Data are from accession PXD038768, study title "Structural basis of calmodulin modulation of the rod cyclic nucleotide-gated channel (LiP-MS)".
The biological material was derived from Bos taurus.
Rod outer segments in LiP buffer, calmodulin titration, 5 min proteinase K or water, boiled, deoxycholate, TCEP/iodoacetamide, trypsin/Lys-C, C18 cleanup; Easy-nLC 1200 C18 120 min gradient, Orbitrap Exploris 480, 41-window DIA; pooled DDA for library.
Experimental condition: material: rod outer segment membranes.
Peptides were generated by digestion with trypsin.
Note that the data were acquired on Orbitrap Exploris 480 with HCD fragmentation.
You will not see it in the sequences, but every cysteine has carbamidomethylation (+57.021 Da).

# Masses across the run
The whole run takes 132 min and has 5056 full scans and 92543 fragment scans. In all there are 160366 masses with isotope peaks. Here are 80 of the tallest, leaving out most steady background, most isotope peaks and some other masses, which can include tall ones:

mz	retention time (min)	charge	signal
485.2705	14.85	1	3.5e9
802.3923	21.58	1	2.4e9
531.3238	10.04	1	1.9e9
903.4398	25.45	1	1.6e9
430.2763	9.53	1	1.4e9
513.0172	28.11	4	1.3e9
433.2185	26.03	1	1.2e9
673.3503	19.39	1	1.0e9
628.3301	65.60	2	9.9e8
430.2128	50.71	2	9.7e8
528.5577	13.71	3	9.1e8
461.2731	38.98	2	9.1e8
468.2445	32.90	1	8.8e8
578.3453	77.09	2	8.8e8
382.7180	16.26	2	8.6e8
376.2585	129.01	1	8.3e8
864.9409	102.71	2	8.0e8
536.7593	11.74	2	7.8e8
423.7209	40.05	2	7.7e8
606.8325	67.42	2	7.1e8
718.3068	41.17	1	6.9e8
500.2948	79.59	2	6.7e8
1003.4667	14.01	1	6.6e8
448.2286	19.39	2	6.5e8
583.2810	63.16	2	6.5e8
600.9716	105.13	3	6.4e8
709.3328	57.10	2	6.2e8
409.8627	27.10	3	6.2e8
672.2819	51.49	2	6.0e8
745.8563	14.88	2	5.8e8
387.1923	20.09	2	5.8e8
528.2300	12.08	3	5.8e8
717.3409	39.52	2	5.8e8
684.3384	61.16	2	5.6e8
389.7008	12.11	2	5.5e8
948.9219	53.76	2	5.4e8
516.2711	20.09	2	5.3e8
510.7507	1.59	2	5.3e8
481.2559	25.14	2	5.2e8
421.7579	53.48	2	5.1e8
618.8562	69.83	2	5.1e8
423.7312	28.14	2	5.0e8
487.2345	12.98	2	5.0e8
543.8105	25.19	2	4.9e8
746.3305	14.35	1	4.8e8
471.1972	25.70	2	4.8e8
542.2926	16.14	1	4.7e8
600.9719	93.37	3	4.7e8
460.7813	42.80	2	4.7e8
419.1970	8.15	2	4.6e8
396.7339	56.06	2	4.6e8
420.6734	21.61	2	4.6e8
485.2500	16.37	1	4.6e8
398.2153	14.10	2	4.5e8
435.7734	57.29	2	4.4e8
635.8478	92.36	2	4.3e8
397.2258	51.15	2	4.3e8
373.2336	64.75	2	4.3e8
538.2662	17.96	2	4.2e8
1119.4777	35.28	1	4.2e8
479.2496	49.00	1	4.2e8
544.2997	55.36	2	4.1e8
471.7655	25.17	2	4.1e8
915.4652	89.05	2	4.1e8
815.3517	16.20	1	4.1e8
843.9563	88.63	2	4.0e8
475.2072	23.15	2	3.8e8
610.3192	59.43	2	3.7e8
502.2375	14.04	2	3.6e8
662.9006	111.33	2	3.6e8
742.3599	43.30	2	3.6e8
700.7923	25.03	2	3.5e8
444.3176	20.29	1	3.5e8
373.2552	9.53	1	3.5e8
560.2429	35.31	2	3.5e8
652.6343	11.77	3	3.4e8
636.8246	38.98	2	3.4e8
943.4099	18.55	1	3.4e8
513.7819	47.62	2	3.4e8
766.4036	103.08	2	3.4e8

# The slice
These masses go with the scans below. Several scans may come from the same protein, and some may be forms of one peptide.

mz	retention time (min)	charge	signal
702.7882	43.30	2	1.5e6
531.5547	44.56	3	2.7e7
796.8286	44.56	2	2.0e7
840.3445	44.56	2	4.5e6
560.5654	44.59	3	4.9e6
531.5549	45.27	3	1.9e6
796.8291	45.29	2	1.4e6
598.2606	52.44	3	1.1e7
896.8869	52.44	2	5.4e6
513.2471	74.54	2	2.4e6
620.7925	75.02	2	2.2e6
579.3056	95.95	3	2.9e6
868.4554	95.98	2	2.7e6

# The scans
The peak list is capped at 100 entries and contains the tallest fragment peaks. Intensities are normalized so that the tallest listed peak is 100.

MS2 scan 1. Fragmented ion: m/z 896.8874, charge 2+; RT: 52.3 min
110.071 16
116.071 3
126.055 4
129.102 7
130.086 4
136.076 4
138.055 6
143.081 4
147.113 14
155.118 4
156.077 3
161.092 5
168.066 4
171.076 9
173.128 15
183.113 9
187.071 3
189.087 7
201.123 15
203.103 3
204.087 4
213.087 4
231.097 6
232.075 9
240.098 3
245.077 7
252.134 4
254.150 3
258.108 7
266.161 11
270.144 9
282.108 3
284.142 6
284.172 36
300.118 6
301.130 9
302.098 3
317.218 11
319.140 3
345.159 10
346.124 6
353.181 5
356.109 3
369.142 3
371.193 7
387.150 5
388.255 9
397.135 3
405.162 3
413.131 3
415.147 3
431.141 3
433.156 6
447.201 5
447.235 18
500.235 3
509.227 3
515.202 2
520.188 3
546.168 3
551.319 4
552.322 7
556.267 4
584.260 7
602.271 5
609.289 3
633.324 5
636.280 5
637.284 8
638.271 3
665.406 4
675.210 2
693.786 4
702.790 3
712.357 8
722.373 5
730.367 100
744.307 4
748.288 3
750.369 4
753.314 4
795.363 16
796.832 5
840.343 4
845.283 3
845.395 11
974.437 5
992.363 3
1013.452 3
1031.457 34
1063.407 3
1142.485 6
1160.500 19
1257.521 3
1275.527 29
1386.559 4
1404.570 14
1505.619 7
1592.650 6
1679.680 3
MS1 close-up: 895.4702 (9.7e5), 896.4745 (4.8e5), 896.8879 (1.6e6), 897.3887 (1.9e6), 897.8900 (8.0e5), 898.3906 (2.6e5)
Call: LSSTEDEGEDPWYHK
Chance of being right: 99%
Also possible: none
Peak identities: y5 at 730.367, y2 at 284.172, y8 at 1031.457, y10 at 1275.527, y9 at 1160.500, y3 at 447.235, H immonium at 110.071, b2 at 201.123, a2 at 173.128, y11 at 1404.570, y1 at 147.113, y6 at 845.395, y2-H2O at 266.161, b3-H2O at 270.144, b2-H2O at 183.113, int(ST-H2O) at 171.076, int(YH) at 301.130, y1-H2O at 129.102, b4-H2O at 371.193, int(ST) at 189.087, int(ED) at 245.077, int(PWYH) at 584.260, y12 at 1505.619, y13 at 1592.650, int(TE) at 231.097, int(TED) at 346.124, y9-H2O at 1142.485, int(STED) at 433.156, int(PW) at 284.142, y7 at 974.437, int(ST-CO) at 161.092, int(PWY) at 447.201, y13²⁺ at 796.832, int(DP) at 213.087, y1-NH3 at 130.086, y12²⁺ at 753.314, Y immonium at 136.076, y11-H2O at 1386.559, y14²⁺ at 840.343, y11-H2O²⁺ at 693.786, b7-H2O at 744.307, y10-H2O at 1257.521, int(TE-CO) at 203.103, b10 at 1063.407, int(SSTE) at 405.162, y10²⁺ at 638.271, b5-H2O at 500.235, int(EG) at 187.071, y11²⁺ at 702.790, y14 at 1679.680, int(DEG) at 302.098, y8-H2O at 1013.452, int(EDEG) at 431.141

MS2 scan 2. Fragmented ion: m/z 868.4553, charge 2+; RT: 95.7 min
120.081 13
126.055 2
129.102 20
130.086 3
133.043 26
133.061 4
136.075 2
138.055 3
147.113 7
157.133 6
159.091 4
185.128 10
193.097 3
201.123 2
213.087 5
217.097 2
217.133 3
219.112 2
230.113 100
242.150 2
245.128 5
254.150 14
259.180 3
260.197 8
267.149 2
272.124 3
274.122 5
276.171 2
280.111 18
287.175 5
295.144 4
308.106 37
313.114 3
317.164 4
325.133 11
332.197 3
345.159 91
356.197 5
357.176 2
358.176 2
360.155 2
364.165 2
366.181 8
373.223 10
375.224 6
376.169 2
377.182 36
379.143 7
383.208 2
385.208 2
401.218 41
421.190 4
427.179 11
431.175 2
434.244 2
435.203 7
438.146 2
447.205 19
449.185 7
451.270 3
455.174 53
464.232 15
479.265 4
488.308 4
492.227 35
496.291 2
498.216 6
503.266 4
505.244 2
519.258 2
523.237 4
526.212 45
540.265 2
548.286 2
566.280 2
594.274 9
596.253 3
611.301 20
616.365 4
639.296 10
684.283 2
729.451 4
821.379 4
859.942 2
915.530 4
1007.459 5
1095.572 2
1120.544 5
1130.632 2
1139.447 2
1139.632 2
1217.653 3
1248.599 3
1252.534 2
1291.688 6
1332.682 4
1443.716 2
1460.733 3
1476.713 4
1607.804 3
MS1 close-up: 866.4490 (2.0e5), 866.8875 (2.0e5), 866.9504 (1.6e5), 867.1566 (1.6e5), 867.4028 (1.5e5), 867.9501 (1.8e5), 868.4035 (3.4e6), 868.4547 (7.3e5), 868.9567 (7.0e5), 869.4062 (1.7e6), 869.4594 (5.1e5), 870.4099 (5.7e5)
Call: KFQDSSQWLQIDLK
Chance of being right: 90%
Also possible: none
Peak identities: y1-H2O at 129.102, F immonium at 120.081, y2 at 260.197, y1 at 147.113, y3 at 375.224, b9 at 1120.544, b8 at 1007.459, b7 at 821.379, y11 at 1332.682, y5 at 616.365, y6 at 729.451, y7 at 915.530, b12 at 1476.713, W immonium at 159.091, y4 at 488.308, y10 at 1217.653, b10 at 1248.599, y12 at 1460.733, y13 at 1607.804, y1-NH3 at 130.086, y12-NH3 at 1443.716, b2 at 276.171, b4 at 519.258, prec-NH3²⁺ at 859.942

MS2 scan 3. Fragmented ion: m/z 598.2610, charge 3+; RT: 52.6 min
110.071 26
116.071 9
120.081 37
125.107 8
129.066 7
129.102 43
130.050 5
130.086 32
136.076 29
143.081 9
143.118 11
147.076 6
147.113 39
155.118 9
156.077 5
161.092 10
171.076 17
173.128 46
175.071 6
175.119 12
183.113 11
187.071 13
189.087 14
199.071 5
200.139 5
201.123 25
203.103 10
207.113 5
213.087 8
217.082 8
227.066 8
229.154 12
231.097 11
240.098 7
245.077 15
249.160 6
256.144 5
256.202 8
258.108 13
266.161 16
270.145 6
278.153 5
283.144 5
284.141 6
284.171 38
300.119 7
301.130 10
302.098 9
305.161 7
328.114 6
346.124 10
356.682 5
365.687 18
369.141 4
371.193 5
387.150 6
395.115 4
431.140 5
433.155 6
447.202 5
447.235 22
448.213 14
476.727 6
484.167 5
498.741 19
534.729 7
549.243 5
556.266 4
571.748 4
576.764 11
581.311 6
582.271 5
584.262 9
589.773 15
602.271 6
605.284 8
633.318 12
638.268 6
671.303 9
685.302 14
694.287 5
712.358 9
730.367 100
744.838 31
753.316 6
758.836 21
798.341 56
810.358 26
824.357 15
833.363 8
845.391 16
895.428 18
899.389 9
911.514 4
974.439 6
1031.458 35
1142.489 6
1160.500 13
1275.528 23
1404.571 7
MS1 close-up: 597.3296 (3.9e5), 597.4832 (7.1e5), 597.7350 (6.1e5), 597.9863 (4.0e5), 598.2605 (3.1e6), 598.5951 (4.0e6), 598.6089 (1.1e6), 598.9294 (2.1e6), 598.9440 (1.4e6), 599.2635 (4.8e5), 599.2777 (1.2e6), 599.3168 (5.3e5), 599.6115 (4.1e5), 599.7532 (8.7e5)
Same neutral mass as scan 1, at another charge and at about the same time. The peaks in common include that scan's y6, y7, y8, y9, y10, y10²⁺, y11 and y12²⁺.
Call: LSSTEDEGEDPWYHK
Chance of being right: 99%
Also possible: none
Peak identities: y5 at 730.367, a2 at 173.128, y1-H2O at 129.102, y1 at 147.113, y2 at 284.171, y8 at 1031.458, y1-NH3 at 130.086, Y immonium at 136.076, H immonium at 110.071, b2 at 201.123, y10 at 1275.528, y3 at 447.235, y5²⁺ at 365.687, y6 at 845.391, y2-H2O at 266.161, y9 at 1160.500, y4 at 633.318, b2-H2O at 183.113, int(TED) at 346.124, int(PWYH) at 584.262, int(DEG) at 302.098, y11 at 1404.571, y10²⁺ at 638.268, int(TED-H2O) at 328.114, int(STED) at 433.155, y7 at 974.439, y9-H2O at 1142.489, y12²⁺ at 753.316, b3-H2O at 270.145, int(PWY) at 447.202, int(EDEG) at 431.140, b4-H2O at 371.193, y9-H2O²⁺ at 571.748

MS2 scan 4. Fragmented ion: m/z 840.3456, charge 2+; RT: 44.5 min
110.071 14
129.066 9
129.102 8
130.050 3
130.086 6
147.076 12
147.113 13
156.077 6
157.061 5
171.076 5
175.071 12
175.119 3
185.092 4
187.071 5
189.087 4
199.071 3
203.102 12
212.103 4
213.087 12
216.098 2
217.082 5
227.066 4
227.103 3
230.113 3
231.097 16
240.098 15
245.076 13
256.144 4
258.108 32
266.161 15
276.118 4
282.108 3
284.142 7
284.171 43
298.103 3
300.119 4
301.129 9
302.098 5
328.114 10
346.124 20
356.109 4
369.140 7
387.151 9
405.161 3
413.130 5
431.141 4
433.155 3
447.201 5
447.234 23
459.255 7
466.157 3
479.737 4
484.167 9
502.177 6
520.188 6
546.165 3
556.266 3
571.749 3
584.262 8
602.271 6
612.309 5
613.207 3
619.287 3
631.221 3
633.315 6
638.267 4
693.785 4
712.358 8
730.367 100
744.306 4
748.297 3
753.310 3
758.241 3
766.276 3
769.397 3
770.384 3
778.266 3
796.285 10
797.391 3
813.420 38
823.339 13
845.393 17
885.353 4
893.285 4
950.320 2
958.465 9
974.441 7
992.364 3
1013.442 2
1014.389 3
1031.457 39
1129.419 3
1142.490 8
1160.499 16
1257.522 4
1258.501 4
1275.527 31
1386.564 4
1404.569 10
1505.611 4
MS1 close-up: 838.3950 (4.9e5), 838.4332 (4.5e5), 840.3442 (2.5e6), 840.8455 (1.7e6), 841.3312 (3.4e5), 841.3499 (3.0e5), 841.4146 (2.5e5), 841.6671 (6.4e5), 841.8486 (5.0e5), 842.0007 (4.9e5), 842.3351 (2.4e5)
Relative to scan 1, the neutral mass is about 113.08 Da lighter. Shared peaks include scan 1's y7, y8, y9, y10, y10²⁺, y11, y12 and y12²⁺. Moved by the same mass: scan 1's b10 to 950.320 (b9 here).
Call: SSTEDEGEDPWYHK
Chance of being right: 99%
Also possible: none
Peak identities: y5 at 730.367, y2 at 284.171, y8 at 1031.457, b3-H2O at 258.108, y10 at 1275.527, y3 at 447.234, int(TED) at 346.124, y6 at 845.393, y9 at 1160.499, int(TE) at 231.097, y2-H2O at 266.161, H immonium at 110.071, int(ED) at 245.076, y1 at 147.113, a2 at 147.076, b2 at 175.071, int(DP) at 213.087, int(TE-CO) at 203.102, int(TED-H2O) at 328.114, y11 at 1404.569, int(YH) at 301.129, b4-H2O at 387.151, y9-H2O at 1142.490, y1-H2O at 129.102, int(PWYH) at 584.262, y7 at 974.441, int(PW) at 284.142, b5 at 520.188, y1-NH3 at 130.086, y4 at 633.315, b5-H2O at 502.177, b2-H2O at 157.061, int(EG) at 187.071, int(ST-H2O) at 171.076, int(PWY) at 447.201, int(DEG) at 302.098, int(ED-CO) at 217.082, b3 at 276.118, int(ST) at 189.087, y10-H2O at 1257.522, int(DP-CO) at 185.092, int(ED-H2O) at 227.066, y11-H2O at 1386.564, y12 at 1505.611, y10-NH3 at 1258.501, y11-H2O²⁺ at 693.785, y12-H2O²⁺ at 744.306, int(EDEG) at 431.141, int(PW-CO) at 256.144, y10²⁺ at 638.267, y12²⁺ at 753.310, int(STED) at 433.155, b6-H2O at 631.221, y9-H2O²⁺ at 571.749, b4 at 405.161, y8-H2O at 1013.442, b9 at 950.320

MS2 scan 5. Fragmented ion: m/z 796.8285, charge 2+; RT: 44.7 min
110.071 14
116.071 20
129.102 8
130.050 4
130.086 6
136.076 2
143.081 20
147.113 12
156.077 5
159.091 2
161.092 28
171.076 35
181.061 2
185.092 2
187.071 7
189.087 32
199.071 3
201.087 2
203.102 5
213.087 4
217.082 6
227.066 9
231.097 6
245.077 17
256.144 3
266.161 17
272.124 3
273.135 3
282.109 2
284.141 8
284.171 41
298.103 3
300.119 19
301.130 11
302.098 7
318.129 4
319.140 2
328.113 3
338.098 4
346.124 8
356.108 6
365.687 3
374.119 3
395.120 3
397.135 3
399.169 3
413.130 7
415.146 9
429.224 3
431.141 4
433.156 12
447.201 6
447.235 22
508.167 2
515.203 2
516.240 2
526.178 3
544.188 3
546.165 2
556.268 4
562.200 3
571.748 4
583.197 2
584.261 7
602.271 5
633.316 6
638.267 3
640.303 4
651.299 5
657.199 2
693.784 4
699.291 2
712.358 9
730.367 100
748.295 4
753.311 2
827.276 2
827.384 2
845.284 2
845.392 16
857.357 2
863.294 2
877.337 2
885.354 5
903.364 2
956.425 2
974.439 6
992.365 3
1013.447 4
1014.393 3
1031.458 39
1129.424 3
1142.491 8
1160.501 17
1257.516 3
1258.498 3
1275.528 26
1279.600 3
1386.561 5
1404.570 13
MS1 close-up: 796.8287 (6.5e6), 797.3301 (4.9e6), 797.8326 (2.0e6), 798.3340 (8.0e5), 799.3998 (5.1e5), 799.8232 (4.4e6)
Compared with scan 4, this peptide measures about 87.03 Da lighter. The two peak together, so the shorter may have broken off the longer in the ion source. The peaks in common include scan 4's y6, y7, y8, y9, y10, y10²⁺, y11 and y12²⁺. Moved by the same mass: that scan's b3 to 189.087 (b2 here), b4 to 318.129 (b3 here), b5 to 433.156 (b4 here), b9 to 863.294 (b8 here).
Call: STEDEGEDPWYHK
Chance of being right: 99%
Also possible: none
Peak identities: y5 at 730.367, y2 at 284.171, y8 at 1031.458, b2-H2O at 171.076, b2 at 189.087, a2 at 161.092, y10 at 1275.528, y3 at 447.235, b3-H2O at 300.119, y9 at 1160.501, int(ED) at 245.077, y2-H2O at 266.161, y6 at 845.392, H immonium at 110.071, y11 at 1404.570, b4 at 433.156, y1 at 147.113, int(YH) at 301.130, int(ED-H2O) at 227.066, b4-H2O at 415.146, y1-H2O at 129.102, int(TED) at 346.124, y9-H2O at 1142.491, int(PW) at 284.141, int(PWYH) at 584.261, int(EG) at 187.071, int(DEG) at 302.098, y1-NH3 at 130.086, int(ED-CO) at 217.082, y4 at 633.316, int(EDE-H2O) at 356.108, int(TE) at 231.097, y7 at 974.439, int(PWY) at 447.201, int(TE-CO) at 203.102, y11-H2O at 1386.561, y9-H2O²⁺ at 571.748, int(EDEG) at 431.141, int(DP) at 213.087, b3 at 318.129, y8-H2O at 1013.447, y11-H2O²⁺ at 693.784, int(TED-H2O) at 328.113, y10²⁺ at 638.267, y10-H2O at 1257.516, int(EDE) at 374.119, b5-H2O at 544.188, y10-NH3 at 1258.498, y3-H2O at 429.224, int(DPW) at 399.169, int(YH-CO) at 273.135, int(PW-CO) at 256.144, b5 at 562.200, b8-H2O at 845.284, y12²⁺ at 753.311, y7-H2O at 956.425, Y immonium at 136.076, y6-H2O at 827.384, b8 at 863.294, W immonium at 159.091, int(DP-CO) at 185.092

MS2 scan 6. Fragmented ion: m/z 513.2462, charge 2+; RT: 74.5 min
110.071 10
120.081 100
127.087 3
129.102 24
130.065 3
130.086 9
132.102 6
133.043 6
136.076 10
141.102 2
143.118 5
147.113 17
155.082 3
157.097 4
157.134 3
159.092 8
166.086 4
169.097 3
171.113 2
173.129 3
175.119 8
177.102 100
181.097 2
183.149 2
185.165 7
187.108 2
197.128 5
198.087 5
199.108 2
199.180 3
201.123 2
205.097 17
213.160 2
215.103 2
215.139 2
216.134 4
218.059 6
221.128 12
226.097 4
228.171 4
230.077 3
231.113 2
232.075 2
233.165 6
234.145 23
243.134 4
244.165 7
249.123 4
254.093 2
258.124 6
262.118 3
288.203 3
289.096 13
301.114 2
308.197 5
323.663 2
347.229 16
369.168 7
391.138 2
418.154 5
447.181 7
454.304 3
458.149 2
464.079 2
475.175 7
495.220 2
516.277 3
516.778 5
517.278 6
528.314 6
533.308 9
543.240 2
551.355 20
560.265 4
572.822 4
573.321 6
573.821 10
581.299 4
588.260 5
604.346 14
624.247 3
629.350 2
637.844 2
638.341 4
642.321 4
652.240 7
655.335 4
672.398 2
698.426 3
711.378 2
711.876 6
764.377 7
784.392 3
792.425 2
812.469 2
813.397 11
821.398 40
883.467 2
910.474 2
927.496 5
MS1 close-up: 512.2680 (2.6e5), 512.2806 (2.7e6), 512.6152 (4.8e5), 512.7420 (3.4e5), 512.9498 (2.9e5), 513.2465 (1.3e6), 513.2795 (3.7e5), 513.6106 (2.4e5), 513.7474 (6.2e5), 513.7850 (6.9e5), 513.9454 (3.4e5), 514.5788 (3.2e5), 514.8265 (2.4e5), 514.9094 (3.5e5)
Call: GFGCAWLSK
Chance of being right: 99%
Also possible: none
Peak identities: F immonium at 120.081, a2 at 177.102, y7 at 821.398, y1-H2O at 129.102, y2 at 234.145, b2 at 205.097, y1 at 147.113, y3 at 347.229, y5 at 604.346, int(GCA) at 289.096, y1-NH3 at 130.086, y4 at 533.308, W immonium at 159.092, b5-H2O at 475.175, y6 at 764.377, int(AW) at 258.124, int(GC) at 218.059, C(cam) immonium at 133.043, int(CAW) at 418.154, y2-H2O at 216.134, int(LS-CO) at 173.129, b3 at 262.118, y4-NH3 at 516.277, int(LS) at 201.123, int(CA) at 232.075

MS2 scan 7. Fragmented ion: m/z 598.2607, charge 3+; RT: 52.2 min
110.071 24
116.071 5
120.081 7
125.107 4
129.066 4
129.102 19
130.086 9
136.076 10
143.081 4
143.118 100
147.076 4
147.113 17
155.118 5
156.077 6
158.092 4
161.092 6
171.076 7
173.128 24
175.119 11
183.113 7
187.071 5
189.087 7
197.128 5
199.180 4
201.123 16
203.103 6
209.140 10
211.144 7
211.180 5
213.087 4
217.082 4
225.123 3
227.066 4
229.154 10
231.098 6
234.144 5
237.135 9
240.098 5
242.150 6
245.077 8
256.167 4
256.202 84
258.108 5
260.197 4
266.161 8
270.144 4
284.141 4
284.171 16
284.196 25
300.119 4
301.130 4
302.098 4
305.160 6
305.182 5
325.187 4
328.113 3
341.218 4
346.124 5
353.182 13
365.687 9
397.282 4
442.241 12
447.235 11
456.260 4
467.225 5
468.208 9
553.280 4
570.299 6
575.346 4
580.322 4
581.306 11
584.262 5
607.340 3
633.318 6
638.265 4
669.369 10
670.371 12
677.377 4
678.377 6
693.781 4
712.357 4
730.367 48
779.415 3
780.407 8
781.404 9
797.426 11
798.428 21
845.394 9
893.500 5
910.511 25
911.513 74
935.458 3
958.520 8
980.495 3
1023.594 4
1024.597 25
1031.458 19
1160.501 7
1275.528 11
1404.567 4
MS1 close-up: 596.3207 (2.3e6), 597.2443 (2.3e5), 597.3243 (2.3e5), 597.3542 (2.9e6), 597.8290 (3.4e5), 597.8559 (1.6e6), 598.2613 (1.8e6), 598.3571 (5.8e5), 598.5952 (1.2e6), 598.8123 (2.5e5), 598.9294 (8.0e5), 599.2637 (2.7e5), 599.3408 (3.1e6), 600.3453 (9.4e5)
The same neutral mass as scan 1, in a different charge state and at about the same time. Recurring here: scan 1's y3, y5, y6, y8, y9, y10, y10²⁺ and y11.
Call: LSSTEDEGEDPWYHK
Chance of being right: 99%
Also possible: none
Peak identities: y5 at 730.367, H immonium at 110.071, a2 at 173.128, y1-H2O at 129.102, y8 at 1031.458, y1 at 147.113, y2 at 284.171, b2 at 201.123, y10 at 1275.528, y3 at 447.235, Y immonium at 136.076, y6 at 845.394, y1-NH3 at 130.086, y5²⁺ at 365.687, y2-H2O at 266.161, y9 at 1160.501, b2-H2O at 183.113, y4 at 633.318, int(PWYH) at 584.262, int(TED) at 346.124, int(DEG) at 302.098, y11 at 1404.567, y11-H2O²⁺ at 693.781, y10²⁺ at 638.265, b3-H2O at 270.144, int(TED-H2O) at 328.113

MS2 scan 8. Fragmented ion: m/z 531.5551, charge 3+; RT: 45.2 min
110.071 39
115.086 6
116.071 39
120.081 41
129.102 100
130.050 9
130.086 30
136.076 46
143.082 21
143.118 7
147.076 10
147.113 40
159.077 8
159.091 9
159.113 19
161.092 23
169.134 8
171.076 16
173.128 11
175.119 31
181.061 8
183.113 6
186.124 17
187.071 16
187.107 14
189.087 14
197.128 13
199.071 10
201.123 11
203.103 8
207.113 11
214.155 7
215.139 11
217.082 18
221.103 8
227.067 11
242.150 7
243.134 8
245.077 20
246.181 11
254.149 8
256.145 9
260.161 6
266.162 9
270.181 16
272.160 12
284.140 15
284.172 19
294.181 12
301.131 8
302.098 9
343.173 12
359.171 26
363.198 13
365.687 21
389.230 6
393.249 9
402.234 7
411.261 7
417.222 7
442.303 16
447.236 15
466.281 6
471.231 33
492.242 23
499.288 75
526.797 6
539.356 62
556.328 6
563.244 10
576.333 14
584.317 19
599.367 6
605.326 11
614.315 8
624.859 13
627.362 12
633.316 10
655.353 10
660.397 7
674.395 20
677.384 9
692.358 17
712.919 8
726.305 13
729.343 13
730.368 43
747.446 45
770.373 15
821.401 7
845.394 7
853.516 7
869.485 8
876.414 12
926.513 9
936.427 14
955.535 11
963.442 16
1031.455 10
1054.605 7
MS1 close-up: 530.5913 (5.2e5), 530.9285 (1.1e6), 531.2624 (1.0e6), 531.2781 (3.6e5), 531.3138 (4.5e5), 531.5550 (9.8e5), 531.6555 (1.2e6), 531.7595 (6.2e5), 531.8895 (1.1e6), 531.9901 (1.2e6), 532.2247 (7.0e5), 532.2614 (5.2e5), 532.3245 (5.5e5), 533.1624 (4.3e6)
The same neutral mass as scan 5, in a different charge state. Shared peaks include that scan's b2, y1, y2, y3, y4, y5, y6 and y8.
Call: STEDEGEDPWYHK
Chance of being right: 99%
Also possible: none
Peak identities: y1-H2O at 129.102, Y immonium at 136.076, y5 at 730.368, y1 at 147.113, H immonium at 110.071, y1-NH3 at 130.086, a2 at 161.092, y5²⁺ at 365.687, y2 at 284.172, b2-H2O at 171.076, y3 at 447.236, b2 at 189.087, y4 at 633.316, y8 at 1031.455, y2-H2O at 266.162, W immonium at 159.091, int(DEG) at 302.098, y6 at 845.394

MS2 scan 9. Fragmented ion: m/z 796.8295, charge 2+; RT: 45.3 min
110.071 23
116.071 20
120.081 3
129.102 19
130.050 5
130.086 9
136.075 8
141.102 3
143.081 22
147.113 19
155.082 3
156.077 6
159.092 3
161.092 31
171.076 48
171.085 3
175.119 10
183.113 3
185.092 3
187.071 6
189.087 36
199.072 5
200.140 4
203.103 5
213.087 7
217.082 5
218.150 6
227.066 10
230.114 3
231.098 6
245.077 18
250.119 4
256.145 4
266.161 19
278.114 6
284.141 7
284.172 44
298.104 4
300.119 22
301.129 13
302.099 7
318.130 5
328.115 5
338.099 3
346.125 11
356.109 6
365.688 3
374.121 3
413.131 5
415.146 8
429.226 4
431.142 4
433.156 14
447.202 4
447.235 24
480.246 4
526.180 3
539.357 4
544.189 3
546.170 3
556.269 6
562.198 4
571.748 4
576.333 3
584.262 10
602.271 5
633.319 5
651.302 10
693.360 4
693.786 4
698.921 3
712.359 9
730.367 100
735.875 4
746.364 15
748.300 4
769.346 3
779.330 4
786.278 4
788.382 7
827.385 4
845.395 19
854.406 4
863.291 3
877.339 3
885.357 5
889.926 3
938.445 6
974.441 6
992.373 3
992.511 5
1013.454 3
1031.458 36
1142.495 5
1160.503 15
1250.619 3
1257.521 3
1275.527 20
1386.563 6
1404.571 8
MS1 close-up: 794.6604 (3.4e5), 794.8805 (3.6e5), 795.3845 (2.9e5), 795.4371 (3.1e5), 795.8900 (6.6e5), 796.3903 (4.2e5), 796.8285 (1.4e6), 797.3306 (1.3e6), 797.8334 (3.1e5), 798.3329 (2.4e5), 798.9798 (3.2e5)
The same neutral mass as scan 8, at another charge and at about the same time. The peaks in common include that scan's b2, y1, y2, y3, y4, y5, y6 and y8.
Call: STEDEGEDPWYHK
Chance of being right: 99%
Also possible: none
Peak identities: y5 at 730.367, b2-H2O at 171.076, y2 at 284.172, b2 at 189.087, y8 at 1031.458, a2 at 161.092, y3 at 447.235, H immonium at 110.071, b3-H2O at 300.119, y10 at 1275.527, y1 at 147.113, y6 at 845.395, y1-H2O at 129.102, y2-H2O at 266.161, int(ED) at 245.077, y9 at 1160.503, b4 at 433.156, int(YH) at 301.129, int(TED) at 346.125, int(PWYH) at 584.262, int(ED-H2O) at 227.066, y1-NH3 at 130.086, b4-H2O at 415.146, y11 at 1404.571, Y immonium at 136.075, int(DEG) at 302.099, int(PW) at 284.141, int(DP) at 213.087, int(EDE-H2O) at 356.109, int(EG) at 187.071, int(TE) at 231.098, y7 at 974.441, y11-H2O at 1386.563, y9-H2O at 1142.495, int(TED-H2O) at 328.115, int(ED-CO) at 217.082, b3 at 318.130, int(TE-CO) at 203.103, y4 at 633.319, b5 at 562.198, y9-H2O²⁺ at 571.748, int(PW-CO) at 256.145, int(PWY) at 447.202, y11-H2O²⁺ at 693.786, int(EDEG) at 431.142, y3-H2O at 429.226, y6-H2O at 827.385, int(EDE) at 374.121, W immonium at 159.092, y10-H2O at 1257.521, int(DP-CO) at 185.092, y8-H2O at 1013.454, b8 at 863.291, b5-H2O at 544.189

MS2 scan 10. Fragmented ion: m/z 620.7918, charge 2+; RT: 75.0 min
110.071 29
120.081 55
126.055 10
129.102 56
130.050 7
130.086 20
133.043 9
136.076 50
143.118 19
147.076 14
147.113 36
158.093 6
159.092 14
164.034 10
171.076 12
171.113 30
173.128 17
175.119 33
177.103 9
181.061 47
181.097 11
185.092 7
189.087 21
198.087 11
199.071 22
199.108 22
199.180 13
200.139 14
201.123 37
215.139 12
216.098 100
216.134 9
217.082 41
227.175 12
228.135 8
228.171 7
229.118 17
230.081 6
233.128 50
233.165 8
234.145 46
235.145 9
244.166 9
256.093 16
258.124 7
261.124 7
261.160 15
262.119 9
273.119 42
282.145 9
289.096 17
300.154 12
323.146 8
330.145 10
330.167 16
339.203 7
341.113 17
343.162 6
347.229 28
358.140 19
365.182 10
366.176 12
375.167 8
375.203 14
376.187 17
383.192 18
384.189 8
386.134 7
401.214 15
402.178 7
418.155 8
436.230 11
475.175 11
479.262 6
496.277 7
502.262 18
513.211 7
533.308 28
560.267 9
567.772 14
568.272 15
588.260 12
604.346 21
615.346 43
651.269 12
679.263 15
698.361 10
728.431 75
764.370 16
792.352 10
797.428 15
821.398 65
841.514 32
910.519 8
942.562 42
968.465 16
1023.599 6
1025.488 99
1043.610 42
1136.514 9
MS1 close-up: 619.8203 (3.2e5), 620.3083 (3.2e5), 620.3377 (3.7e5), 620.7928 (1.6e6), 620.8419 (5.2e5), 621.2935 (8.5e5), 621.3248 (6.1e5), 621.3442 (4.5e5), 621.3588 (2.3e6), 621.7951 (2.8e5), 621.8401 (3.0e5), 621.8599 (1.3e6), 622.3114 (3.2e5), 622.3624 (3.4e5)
Relative to scan 6, the neutral mass is about 215.09 Da heavier. Shared peaks include that scan's y1, y2, y3, y4, y5, y6 and y7.
Call: SQGFGCAWLSK
Chance of being right: 99%
Also possible: none
Peak identities: b2 at 216.098, y9 at 1025.488, y7 at 821.398, y1-H2O at 129.102, F immonium at 120.081, y2 at 234.145, b3 at 273.119, y1 at 147.113, y3 at 347.229, y4 at 533.308, b2-NH3 at 199.071, y5 at 604.346, y1-NH3 at 130.086, int(GCA) at 289.096, y8 at 968.465, b3-NH3 at 256.093, y6 at 764.370, y10-H2O²⁺ at 568.272, W immonium at 159.092, b2-H2O at 198.087, int(GCAW) at 475.175, y10-NH3 at 1136.514, y2-H2O at 216.134, C(cam) immonium at 133.043, int(GFG) at 262.119, int(CAW) at 418.155, b4-H2O at 402.178

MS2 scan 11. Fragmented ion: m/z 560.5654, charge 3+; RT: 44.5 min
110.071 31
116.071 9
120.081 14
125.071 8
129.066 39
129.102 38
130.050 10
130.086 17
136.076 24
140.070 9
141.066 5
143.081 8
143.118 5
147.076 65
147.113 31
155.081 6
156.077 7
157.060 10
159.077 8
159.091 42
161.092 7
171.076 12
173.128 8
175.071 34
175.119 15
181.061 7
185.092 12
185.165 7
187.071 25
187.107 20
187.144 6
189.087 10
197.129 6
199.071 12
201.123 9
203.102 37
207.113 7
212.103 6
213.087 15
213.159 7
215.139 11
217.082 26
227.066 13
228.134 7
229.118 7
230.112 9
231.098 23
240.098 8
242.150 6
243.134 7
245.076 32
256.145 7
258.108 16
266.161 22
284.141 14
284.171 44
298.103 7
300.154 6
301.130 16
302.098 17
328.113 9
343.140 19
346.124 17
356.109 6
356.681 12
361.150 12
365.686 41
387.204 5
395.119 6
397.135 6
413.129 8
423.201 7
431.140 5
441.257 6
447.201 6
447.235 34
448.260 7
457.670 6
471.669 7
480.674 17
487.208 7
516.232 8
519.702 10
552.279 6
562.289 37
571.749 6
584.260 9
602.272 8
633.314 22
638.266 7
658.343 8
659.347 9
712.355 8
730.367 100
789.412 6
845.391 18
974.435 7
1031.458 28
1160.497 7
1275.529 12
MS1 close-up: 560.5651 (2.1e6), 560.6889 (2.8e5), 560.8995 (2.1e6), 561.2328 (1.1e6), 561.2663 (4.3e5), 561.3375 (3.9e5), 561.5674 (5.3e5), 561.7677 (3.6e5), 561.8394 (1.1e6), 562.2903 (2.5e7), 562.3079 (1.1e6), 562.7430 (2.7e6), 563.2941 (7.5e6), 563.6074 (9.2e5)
Same neutral mass as scan 4, at another charge and at about the same time. The peaks in common include scan 4's y4, y5, y6, y7, y8, y9, y10 and y10²⁺.
Call: SSTEDEGEDPWYHK
Chance of being right: 99%
Also possible: none
Peak identities: y5 at 730.367, a2 at 147.076, y2 at 284.171, W immonium at 159.091, y5²⁺ at 365.686, y1-H2O at 129.102, int(TE-CO) at 203.102, y3 at 447.235, b2 at 175.071, int(ED) at 245.076, H immonium at 110.071, y1 at 147.113, y8 at 1031.458, int(ED-CO) at 217.082, int(EG) at 187.071, Y immonium at 136.076, int(TE) at 231.098, y2-H2O at 266.161, y4 at 633.314, y6 at 845.391, int(DEG) at 302.098, y1-NH3 at 130.086, int(TED) at 346.124, int(YH) at 301.130, b3-H2O at 258.108, int(DP) at 213.087, int(PW) at 284.141, int(ED-H2O) at 227.066, int(DP-CO) at 185.092, int(ST-H2O) at 171.076, y10 at 1275.529, b2-H2O at 157.060, int(ST) at 189.087, int(TED-H2O) at 328.113, int(PWYH) at 584.260, int(EG-CO) at 159.077, y8²⁺ at 516.232, int(PW-CO) at 256.145, int(ST-CO) at 161.092, y7 at 974.435, y10²⁺ at 638.266, y9 at 1160.497, y6²⁺ at 423.201, int(WYH) at 487.208, int(PWY) at 447.201, y9-H2O²⁺ at 571.749, int(EDEG) at 431.140

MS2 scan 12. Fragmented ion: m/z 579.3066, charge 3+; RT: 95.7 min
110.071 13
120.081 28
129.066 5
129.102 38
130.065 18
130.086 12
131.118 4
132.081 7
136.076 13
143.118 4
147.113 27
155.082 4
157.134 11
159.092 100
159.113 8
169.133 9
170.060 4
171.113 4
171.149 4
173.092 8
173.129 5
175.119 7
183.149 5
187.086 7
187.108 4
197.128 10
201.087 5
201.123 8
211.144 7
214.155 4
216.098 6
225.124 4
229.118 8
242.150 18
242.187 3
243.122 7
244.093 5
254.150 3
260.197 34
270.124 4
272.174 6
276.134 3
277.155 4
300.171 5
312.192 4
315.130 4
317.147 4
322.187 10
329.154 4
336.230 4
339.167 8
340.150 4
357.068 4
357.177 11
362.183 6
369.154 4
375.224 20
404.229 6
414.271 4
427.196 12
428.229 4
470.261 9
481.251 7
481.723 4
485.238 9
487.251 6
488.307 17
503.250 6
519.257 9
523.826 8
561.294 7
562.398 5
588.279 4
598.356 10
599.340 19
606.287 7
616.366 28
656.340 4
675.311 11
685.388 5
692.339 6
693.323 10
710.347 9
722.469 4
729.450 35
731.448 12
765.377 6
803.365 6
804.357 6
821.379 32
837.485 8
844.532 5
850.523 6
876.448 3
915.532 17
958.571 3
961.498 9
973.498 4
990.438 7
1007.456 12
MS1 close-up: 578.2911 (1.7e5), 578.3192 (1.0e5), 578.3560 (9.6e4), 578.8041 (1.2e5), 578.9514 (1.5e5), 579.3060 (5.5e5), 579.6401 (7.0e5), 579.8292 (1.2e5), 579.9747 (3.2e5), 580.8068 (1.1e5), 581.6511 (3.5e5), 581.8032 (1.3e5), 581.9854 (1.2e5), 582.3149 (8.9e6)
The same neutral mass as scan 2, in a different charge state and at about the same time. The peaks in common include that scan's b8, y1, y2, y3, y4, y5, y6 and y7.
Call: KFQDSSQWLQIDLK
Chance of being right: 99%
Also possible: none
Peak identities: W immonium at 159.092, y1-H2O at 129.102, y6 at 729.450, y2 at 260.197, b7 at 821.379, F immonium at 120.081, y5 at 616.366, y1 at 147.113, y3 at 375.224, y5-NH3 at 599.340, int(LQ) at 242.150, y7 at 915.532, y4 at 488.307, y1-NH3 at 130.086, b8 at 1007.456, int(QID) at 357.177, b6-H2O at 675.311, y5-H2O at 598.356, b6 at 693.323, b4 at 519.257, int(LQID) at 470.261, int(ID) at 229.118, int(ID-CO) at 201.123, b5 at 606.287, b8-NH3 at 990.438, b7-NH3 at 804.357, b7-H2O at 803.365, int(SQ) at 216.098, b3 at 404.229, int(QD) at 244.093, y5-NH3²⁺ at 300.171, b5-H2O at 588.279, int(LQ-CO) at 214.155, int(QWL) at 428.229, int(FQ) at 276.134, y2-H2O at 242.187

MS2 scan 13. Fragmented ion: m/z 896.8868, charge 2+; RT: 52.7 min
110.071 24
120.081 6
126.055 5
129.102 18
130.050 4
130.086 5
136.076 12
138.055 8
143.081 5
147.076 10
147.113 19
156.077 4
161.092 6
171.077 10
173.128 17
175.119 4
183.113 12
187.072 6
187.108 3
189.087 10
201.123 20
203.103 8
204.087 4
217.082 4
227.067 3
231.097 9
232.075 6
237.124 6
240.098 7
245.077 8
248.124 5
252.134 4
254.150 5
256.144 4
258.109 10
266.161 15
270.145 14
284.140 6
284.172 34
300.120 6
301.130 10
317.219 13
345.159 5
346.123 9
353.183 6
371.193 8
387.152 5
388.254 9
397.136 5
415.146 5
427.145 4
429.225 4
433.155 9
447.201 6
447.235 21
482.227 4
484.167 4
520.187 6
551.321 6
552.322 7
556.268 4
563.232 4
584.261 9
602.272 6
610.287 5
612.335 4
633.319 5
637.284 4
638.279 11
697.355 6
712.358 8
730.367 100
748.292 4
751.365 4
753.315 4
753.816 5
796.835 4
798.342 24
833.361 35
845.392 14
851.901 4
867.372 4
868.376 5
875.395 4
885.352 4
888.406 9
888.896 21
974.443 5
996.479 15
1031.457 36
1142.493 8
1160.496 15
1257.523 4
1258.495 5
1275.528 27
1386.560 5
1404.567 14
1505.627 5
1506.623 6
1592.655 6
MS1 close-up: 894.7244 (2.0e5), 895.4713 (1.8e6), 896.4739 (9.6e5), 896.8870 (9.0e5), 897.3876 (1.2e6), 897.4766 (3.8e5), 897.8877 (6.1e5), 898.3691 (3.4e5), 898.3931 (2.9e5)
Same precursor as scan 1 and at about the same time. Shared peaks include scan 1's y9, y10, y10²⁺, y11, y12, y12²⁺, y13 and y13²⁺.
Call: LSSTEDEGEDPWYHK
Chance of being right: 99%
Also possible: none
Peak identities: y5 at 730.367, y8 at 1031.457, y2 at 284.172, y10 at 1275.528, H immonium at 110.071, y3 at 447.235, b2 at 201.123, y1 at 147.113, y1-H2O at 129.102, a2 at 173.128, y2-H2O at 266.161, y9 at 1160.496, y6 at 845.392, b3-H2O at 270.145, y11 at 1404.567, Y immonium at 136.076, b2-H2O at 183.113, y10²⁺ at 638.279, int(ST) at 189.087, int(ST-H2O) at 171.077, int(YH) at 301.130, int(TED) at 346.123, int(PWYH) at 584.261, int(STED) at 433.155, int(TE) at 231.097, int(ED) at 245.077, y9-H2O at 1142.493, int(TE-CO) at 203.103, b4-H2O at 371.193, int(ST-CO) at 161.092, int(EG) at 187.072, y12 13C at 1506.623, y13 at 1592.655, int(PWY) at 447.201, int(PW) at 284.140, y11-H2O at 1386.560, y4 at 633.319, y10-NH3 at 1258.495, y1-NH3 at 130.086, y7 at 974.443, y12 at 1505.627, y12²⁺ 13C at 753.816, int(PW-CO) at 256.144, y10-H2O at 1257.523, y13²⁺ at 796.835, y12²⁺ at 753.315, y3-H2O at 429.225, int(ED-CO) at 217.082, int(ED-H2O) at 227.067

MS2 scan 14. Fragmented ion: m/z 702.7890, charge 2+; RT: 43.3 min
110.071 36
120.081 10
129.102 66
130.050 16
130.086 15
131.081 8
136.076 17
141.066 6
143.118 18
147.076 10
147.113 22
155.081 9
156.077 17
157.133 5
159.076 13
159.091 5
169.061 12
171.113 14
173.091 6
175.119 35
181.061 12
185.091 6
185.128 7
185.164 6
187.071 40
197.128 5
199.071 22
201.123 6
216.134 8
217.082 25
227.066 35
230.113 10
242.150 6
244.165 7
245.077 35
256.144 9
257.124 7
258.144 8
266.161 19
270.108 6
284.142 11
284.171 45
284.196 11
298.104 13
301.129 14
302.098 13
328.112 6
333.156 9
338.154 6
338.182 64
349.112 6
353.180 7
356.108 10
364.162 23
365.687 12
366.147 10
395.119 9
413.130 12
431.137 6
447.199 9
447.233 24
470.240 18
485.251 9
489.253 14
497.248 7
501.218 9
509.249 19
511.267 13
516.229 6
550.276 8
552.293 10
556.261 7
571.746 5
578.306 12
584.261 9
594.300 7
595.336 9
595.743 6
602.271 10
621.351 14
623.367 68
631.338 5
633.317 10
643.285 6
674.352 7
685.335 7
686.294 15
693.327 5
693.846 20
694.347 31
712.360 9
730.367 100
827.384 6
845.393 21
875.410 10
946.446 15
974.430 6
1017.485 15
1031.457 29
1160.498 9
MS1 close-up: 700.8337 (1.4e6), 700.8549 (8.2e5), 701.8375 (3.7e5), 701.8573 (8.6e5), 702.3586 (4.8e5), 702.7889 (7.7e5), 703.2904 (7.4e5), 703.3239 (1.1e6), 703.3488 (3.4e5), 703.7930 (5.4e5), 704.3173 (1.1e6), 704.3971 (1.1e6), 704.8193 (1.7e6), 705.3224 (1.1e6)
Relative to scan 5, this peptide measures about 188.08 Da lighter. Shared peaks include that scan's y2, y3, y4, y5, y6, y7, y8 and y9. Shifted by that mass: scan 5's b4 to 245.077 (b2 here).
Call: EDEGEDPWYHK
Chance of being right: 99%
Also possible: none
Peak identities: y5 at 730.367, y1-H2O at 129.102, y2 at 284.171, H immonium at 110.071, b2 at 245.077, b2-H2O at 227.066, y8 at 1031.457, a2 at 217.082, y3 at 447.233, y1 at 147.113, y6 at 845.393, y2-H2O at 266.161, Y immonium at 136.076, y1-NH3 at 130.086, int(DEG) at 302.098, y5²⁺ at 365.687, b4-H2O at 413.130, y4 at 633.317, b3-H2O at 356.108, y9 at 1160.498, int(PWY) at 447.199, int(PWYH) at 584.261, y7 at 974.430, y8²⁺ at 516.229, y6-H2O at 827.384, b4 at 431.137, y9-H2O²⁺ at 571.746, W immonium at 159.091

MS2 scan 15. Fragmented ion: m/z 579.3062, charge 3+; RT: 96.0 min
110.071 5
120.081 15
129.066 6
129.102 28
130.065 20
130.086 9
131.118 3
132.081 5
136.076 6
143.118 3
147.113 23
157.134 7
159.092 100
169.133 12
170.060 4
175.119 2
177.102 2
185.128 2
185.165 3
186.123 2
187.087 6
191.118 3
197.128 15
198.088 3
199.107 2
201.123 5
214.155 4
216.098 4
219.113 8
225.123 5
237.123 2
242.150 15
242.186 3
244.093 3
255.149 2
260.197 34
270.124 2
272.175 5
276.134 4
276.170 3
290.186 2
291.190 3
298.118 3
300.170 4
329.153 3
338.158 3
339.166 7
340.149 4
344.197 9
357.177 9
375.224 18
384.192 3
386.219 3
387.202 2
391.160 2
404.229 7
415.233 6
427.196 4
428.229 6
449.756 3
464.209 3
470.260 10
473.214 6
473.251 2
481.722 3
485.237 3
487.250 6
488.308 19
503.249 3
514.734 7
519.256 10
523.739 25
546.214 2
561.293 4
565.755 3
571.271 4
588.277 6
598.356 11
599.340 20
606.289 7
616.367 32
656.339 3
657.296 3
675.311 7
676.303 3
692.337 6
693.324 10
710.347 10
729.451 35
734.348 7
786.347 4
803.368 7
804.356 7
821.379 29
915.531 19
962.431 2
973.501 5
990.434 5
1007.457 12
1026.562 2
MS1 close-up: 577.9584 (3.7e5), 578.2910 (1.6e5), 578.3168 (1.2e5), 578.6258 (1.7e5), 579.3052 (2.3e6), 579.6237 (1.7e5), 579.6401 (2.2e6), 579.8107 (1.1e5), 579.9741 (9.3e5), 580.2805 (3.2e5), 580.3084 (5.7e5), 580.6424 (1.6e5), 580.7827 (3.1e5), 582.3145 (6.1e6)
The same neutral mass as scan 2, at another charge and at about the same time. Recurring here: scan 2's b8, y1, y2, y3, y4, y5, y6 and y7.
Call: KFQDSSQWLQIDLK
Chance of being right: 99%
Also possible: none
Peak identities: W immonium at 159.092, y6 at 729.451, y2 at 260.197, y5 at 616.367, b7 at 821.379, y1-H2O at 129.102, y1 at 147.113, y5-NH3 at 599.340, y4 at 488.308, y7 at 915.531, y3 at 375.224, int(LQ) at 242.150, F immonium at 120.081, b8 at 1007.457, y5-H2O at 598.356, b4 at 519.256, b6 at 693.324, int(LQID) at 470.260, y1-NH3 at 130.086, int(QID) at 357.177, b3 at 404.229, b7-NH3 at 804.356, b7-H2O at 803.368, b5 at 606.289, b6-H2O at 675.311, int(QWL) at 428.229, b5-H2O at 588.277, b8-NH3 at 990.434, int(SQ) at 216.098, int(FQ) at 276.134, y5-NH3²⁺ at 300.170, int(LQ-CO) at 214.155, y2-H2O at 242.186, y7-NH3²⁺ at 449.756, b3-H2O at 386.219, int(SQ-H2O) at 198.088, b6-H2O²⁺ at 338.158, int(QD) at 244.093, b2 at 276.170, int(FQD) at 391.160, b3-NH3 at 387.202, y8-NH3 at 1026.562

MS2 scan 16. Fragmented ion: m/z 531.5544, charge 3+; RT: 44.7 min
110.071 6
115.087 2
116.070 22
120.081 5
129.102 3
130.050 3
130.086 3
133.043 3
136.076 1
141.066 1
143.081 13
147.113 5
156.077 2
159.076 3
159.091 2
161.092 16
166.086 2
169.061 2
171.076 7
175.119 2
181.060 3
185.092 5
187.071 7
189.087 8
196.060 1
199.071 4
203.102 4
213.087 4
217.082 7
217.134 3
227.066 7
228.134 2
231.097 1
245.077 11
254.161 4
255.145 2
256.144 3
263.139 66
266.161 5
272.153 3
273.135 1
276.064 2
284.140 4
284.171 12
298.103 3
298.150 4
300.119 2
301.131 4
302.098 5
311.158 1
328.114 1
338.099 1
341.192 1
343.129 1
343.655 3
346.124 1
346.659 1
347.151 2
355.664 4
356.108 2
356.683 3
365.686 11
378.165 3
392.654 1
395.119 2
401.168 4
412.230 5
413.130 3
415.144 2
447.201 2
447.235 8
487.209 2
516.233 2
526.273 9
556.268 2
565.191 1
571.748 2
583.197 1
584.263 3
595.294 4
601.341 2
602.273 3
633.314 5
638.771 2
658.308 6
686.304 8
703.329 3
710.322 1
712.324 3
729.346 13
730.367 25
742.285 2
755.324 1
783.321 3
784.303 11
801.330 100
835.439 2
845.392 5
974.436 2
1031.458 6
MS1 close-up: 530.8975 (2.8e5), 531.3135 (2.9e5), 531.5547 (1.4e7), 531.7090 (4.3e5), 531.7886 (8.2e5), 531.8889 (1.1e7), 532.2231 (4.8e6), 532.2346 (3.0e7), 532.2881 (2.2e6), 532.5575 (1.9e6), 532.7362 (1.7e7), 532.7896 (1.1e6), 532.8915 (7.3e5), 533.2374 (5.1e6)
Same neutral mass as scan 5, at another charge and at about the same time. Shared peaks include scan 5's y1, y2, y3, y4, y5, y6, y7 and y8.
Call: STEDEGEDPWYHK
Chance of being right: 99%
Also possible: none
Peak identities: y5 at 730.367, a2 at 161.092, y2 at 284.171, y5²⁺ at 365.686, y3 at 447.235, b2 at 189.087, b2-H2O at 171.076, H immonium at 110.071, y8 at 1031.458, y1 at 147.113, y2-H2O at 266.161, int(DEG) at 302.098, y4 at 633.314, y6 at 845.392, y1-H2O at 129.102, y1-NH3 at 130.086, int(PWYH) at 584.263, W immonium at 159.091, int(PWY) at 447.201, y8²⁺ at 516.233, int(WYH) at 487.209, b3-H2O at 300.119, b4-H2O at 415.144, y9-H2O²⁺ at 571.748, y7 at 974.436, int(TED) at 346.124, Y immonium at 136.076, int(TED-H2O) at 328.114

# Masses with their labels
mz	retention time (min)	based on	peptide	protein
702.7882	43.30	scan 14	EDEGEDPWYHK	RS1
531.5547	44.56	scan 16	STEDEGEDPWYHK	RS1
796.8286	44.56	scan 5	STEDEGEDPWYHK	RS1
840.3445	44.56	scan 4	SSTEDEGEDPWYHK	RS1
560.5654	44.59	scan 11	SSTEDEGEDPWYHK	RS1
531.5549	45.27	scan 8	STEDEGEDPWYHK	RS1
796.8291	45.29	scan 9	STEDEGEDPWYHK	RS1
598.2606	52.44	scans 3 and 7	LSSTEDEGEDPWYHK	RS1
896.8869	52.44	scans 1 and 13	LSSTEDEGEDPWYHK	RS1
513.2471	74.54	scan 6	GFGCAWLSK	RS1
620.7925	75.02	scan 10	SQGFGCAWLSK	RS1
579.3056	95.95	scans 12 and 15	KFQDSSQWLQIDLK	RS1
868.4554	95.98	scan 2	KFQDSSQWLQIDLK	RS1

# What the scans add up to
- Scans 1, 2, 3, 4, 5, 6, 7, 8, 9, 10, 11, 12, 13, 14, 15 and 16: 7 peptides of Retinoschisin (RS1, F1MPS1). These scans cover residues 22-36 and 105-128 of its 224 residues.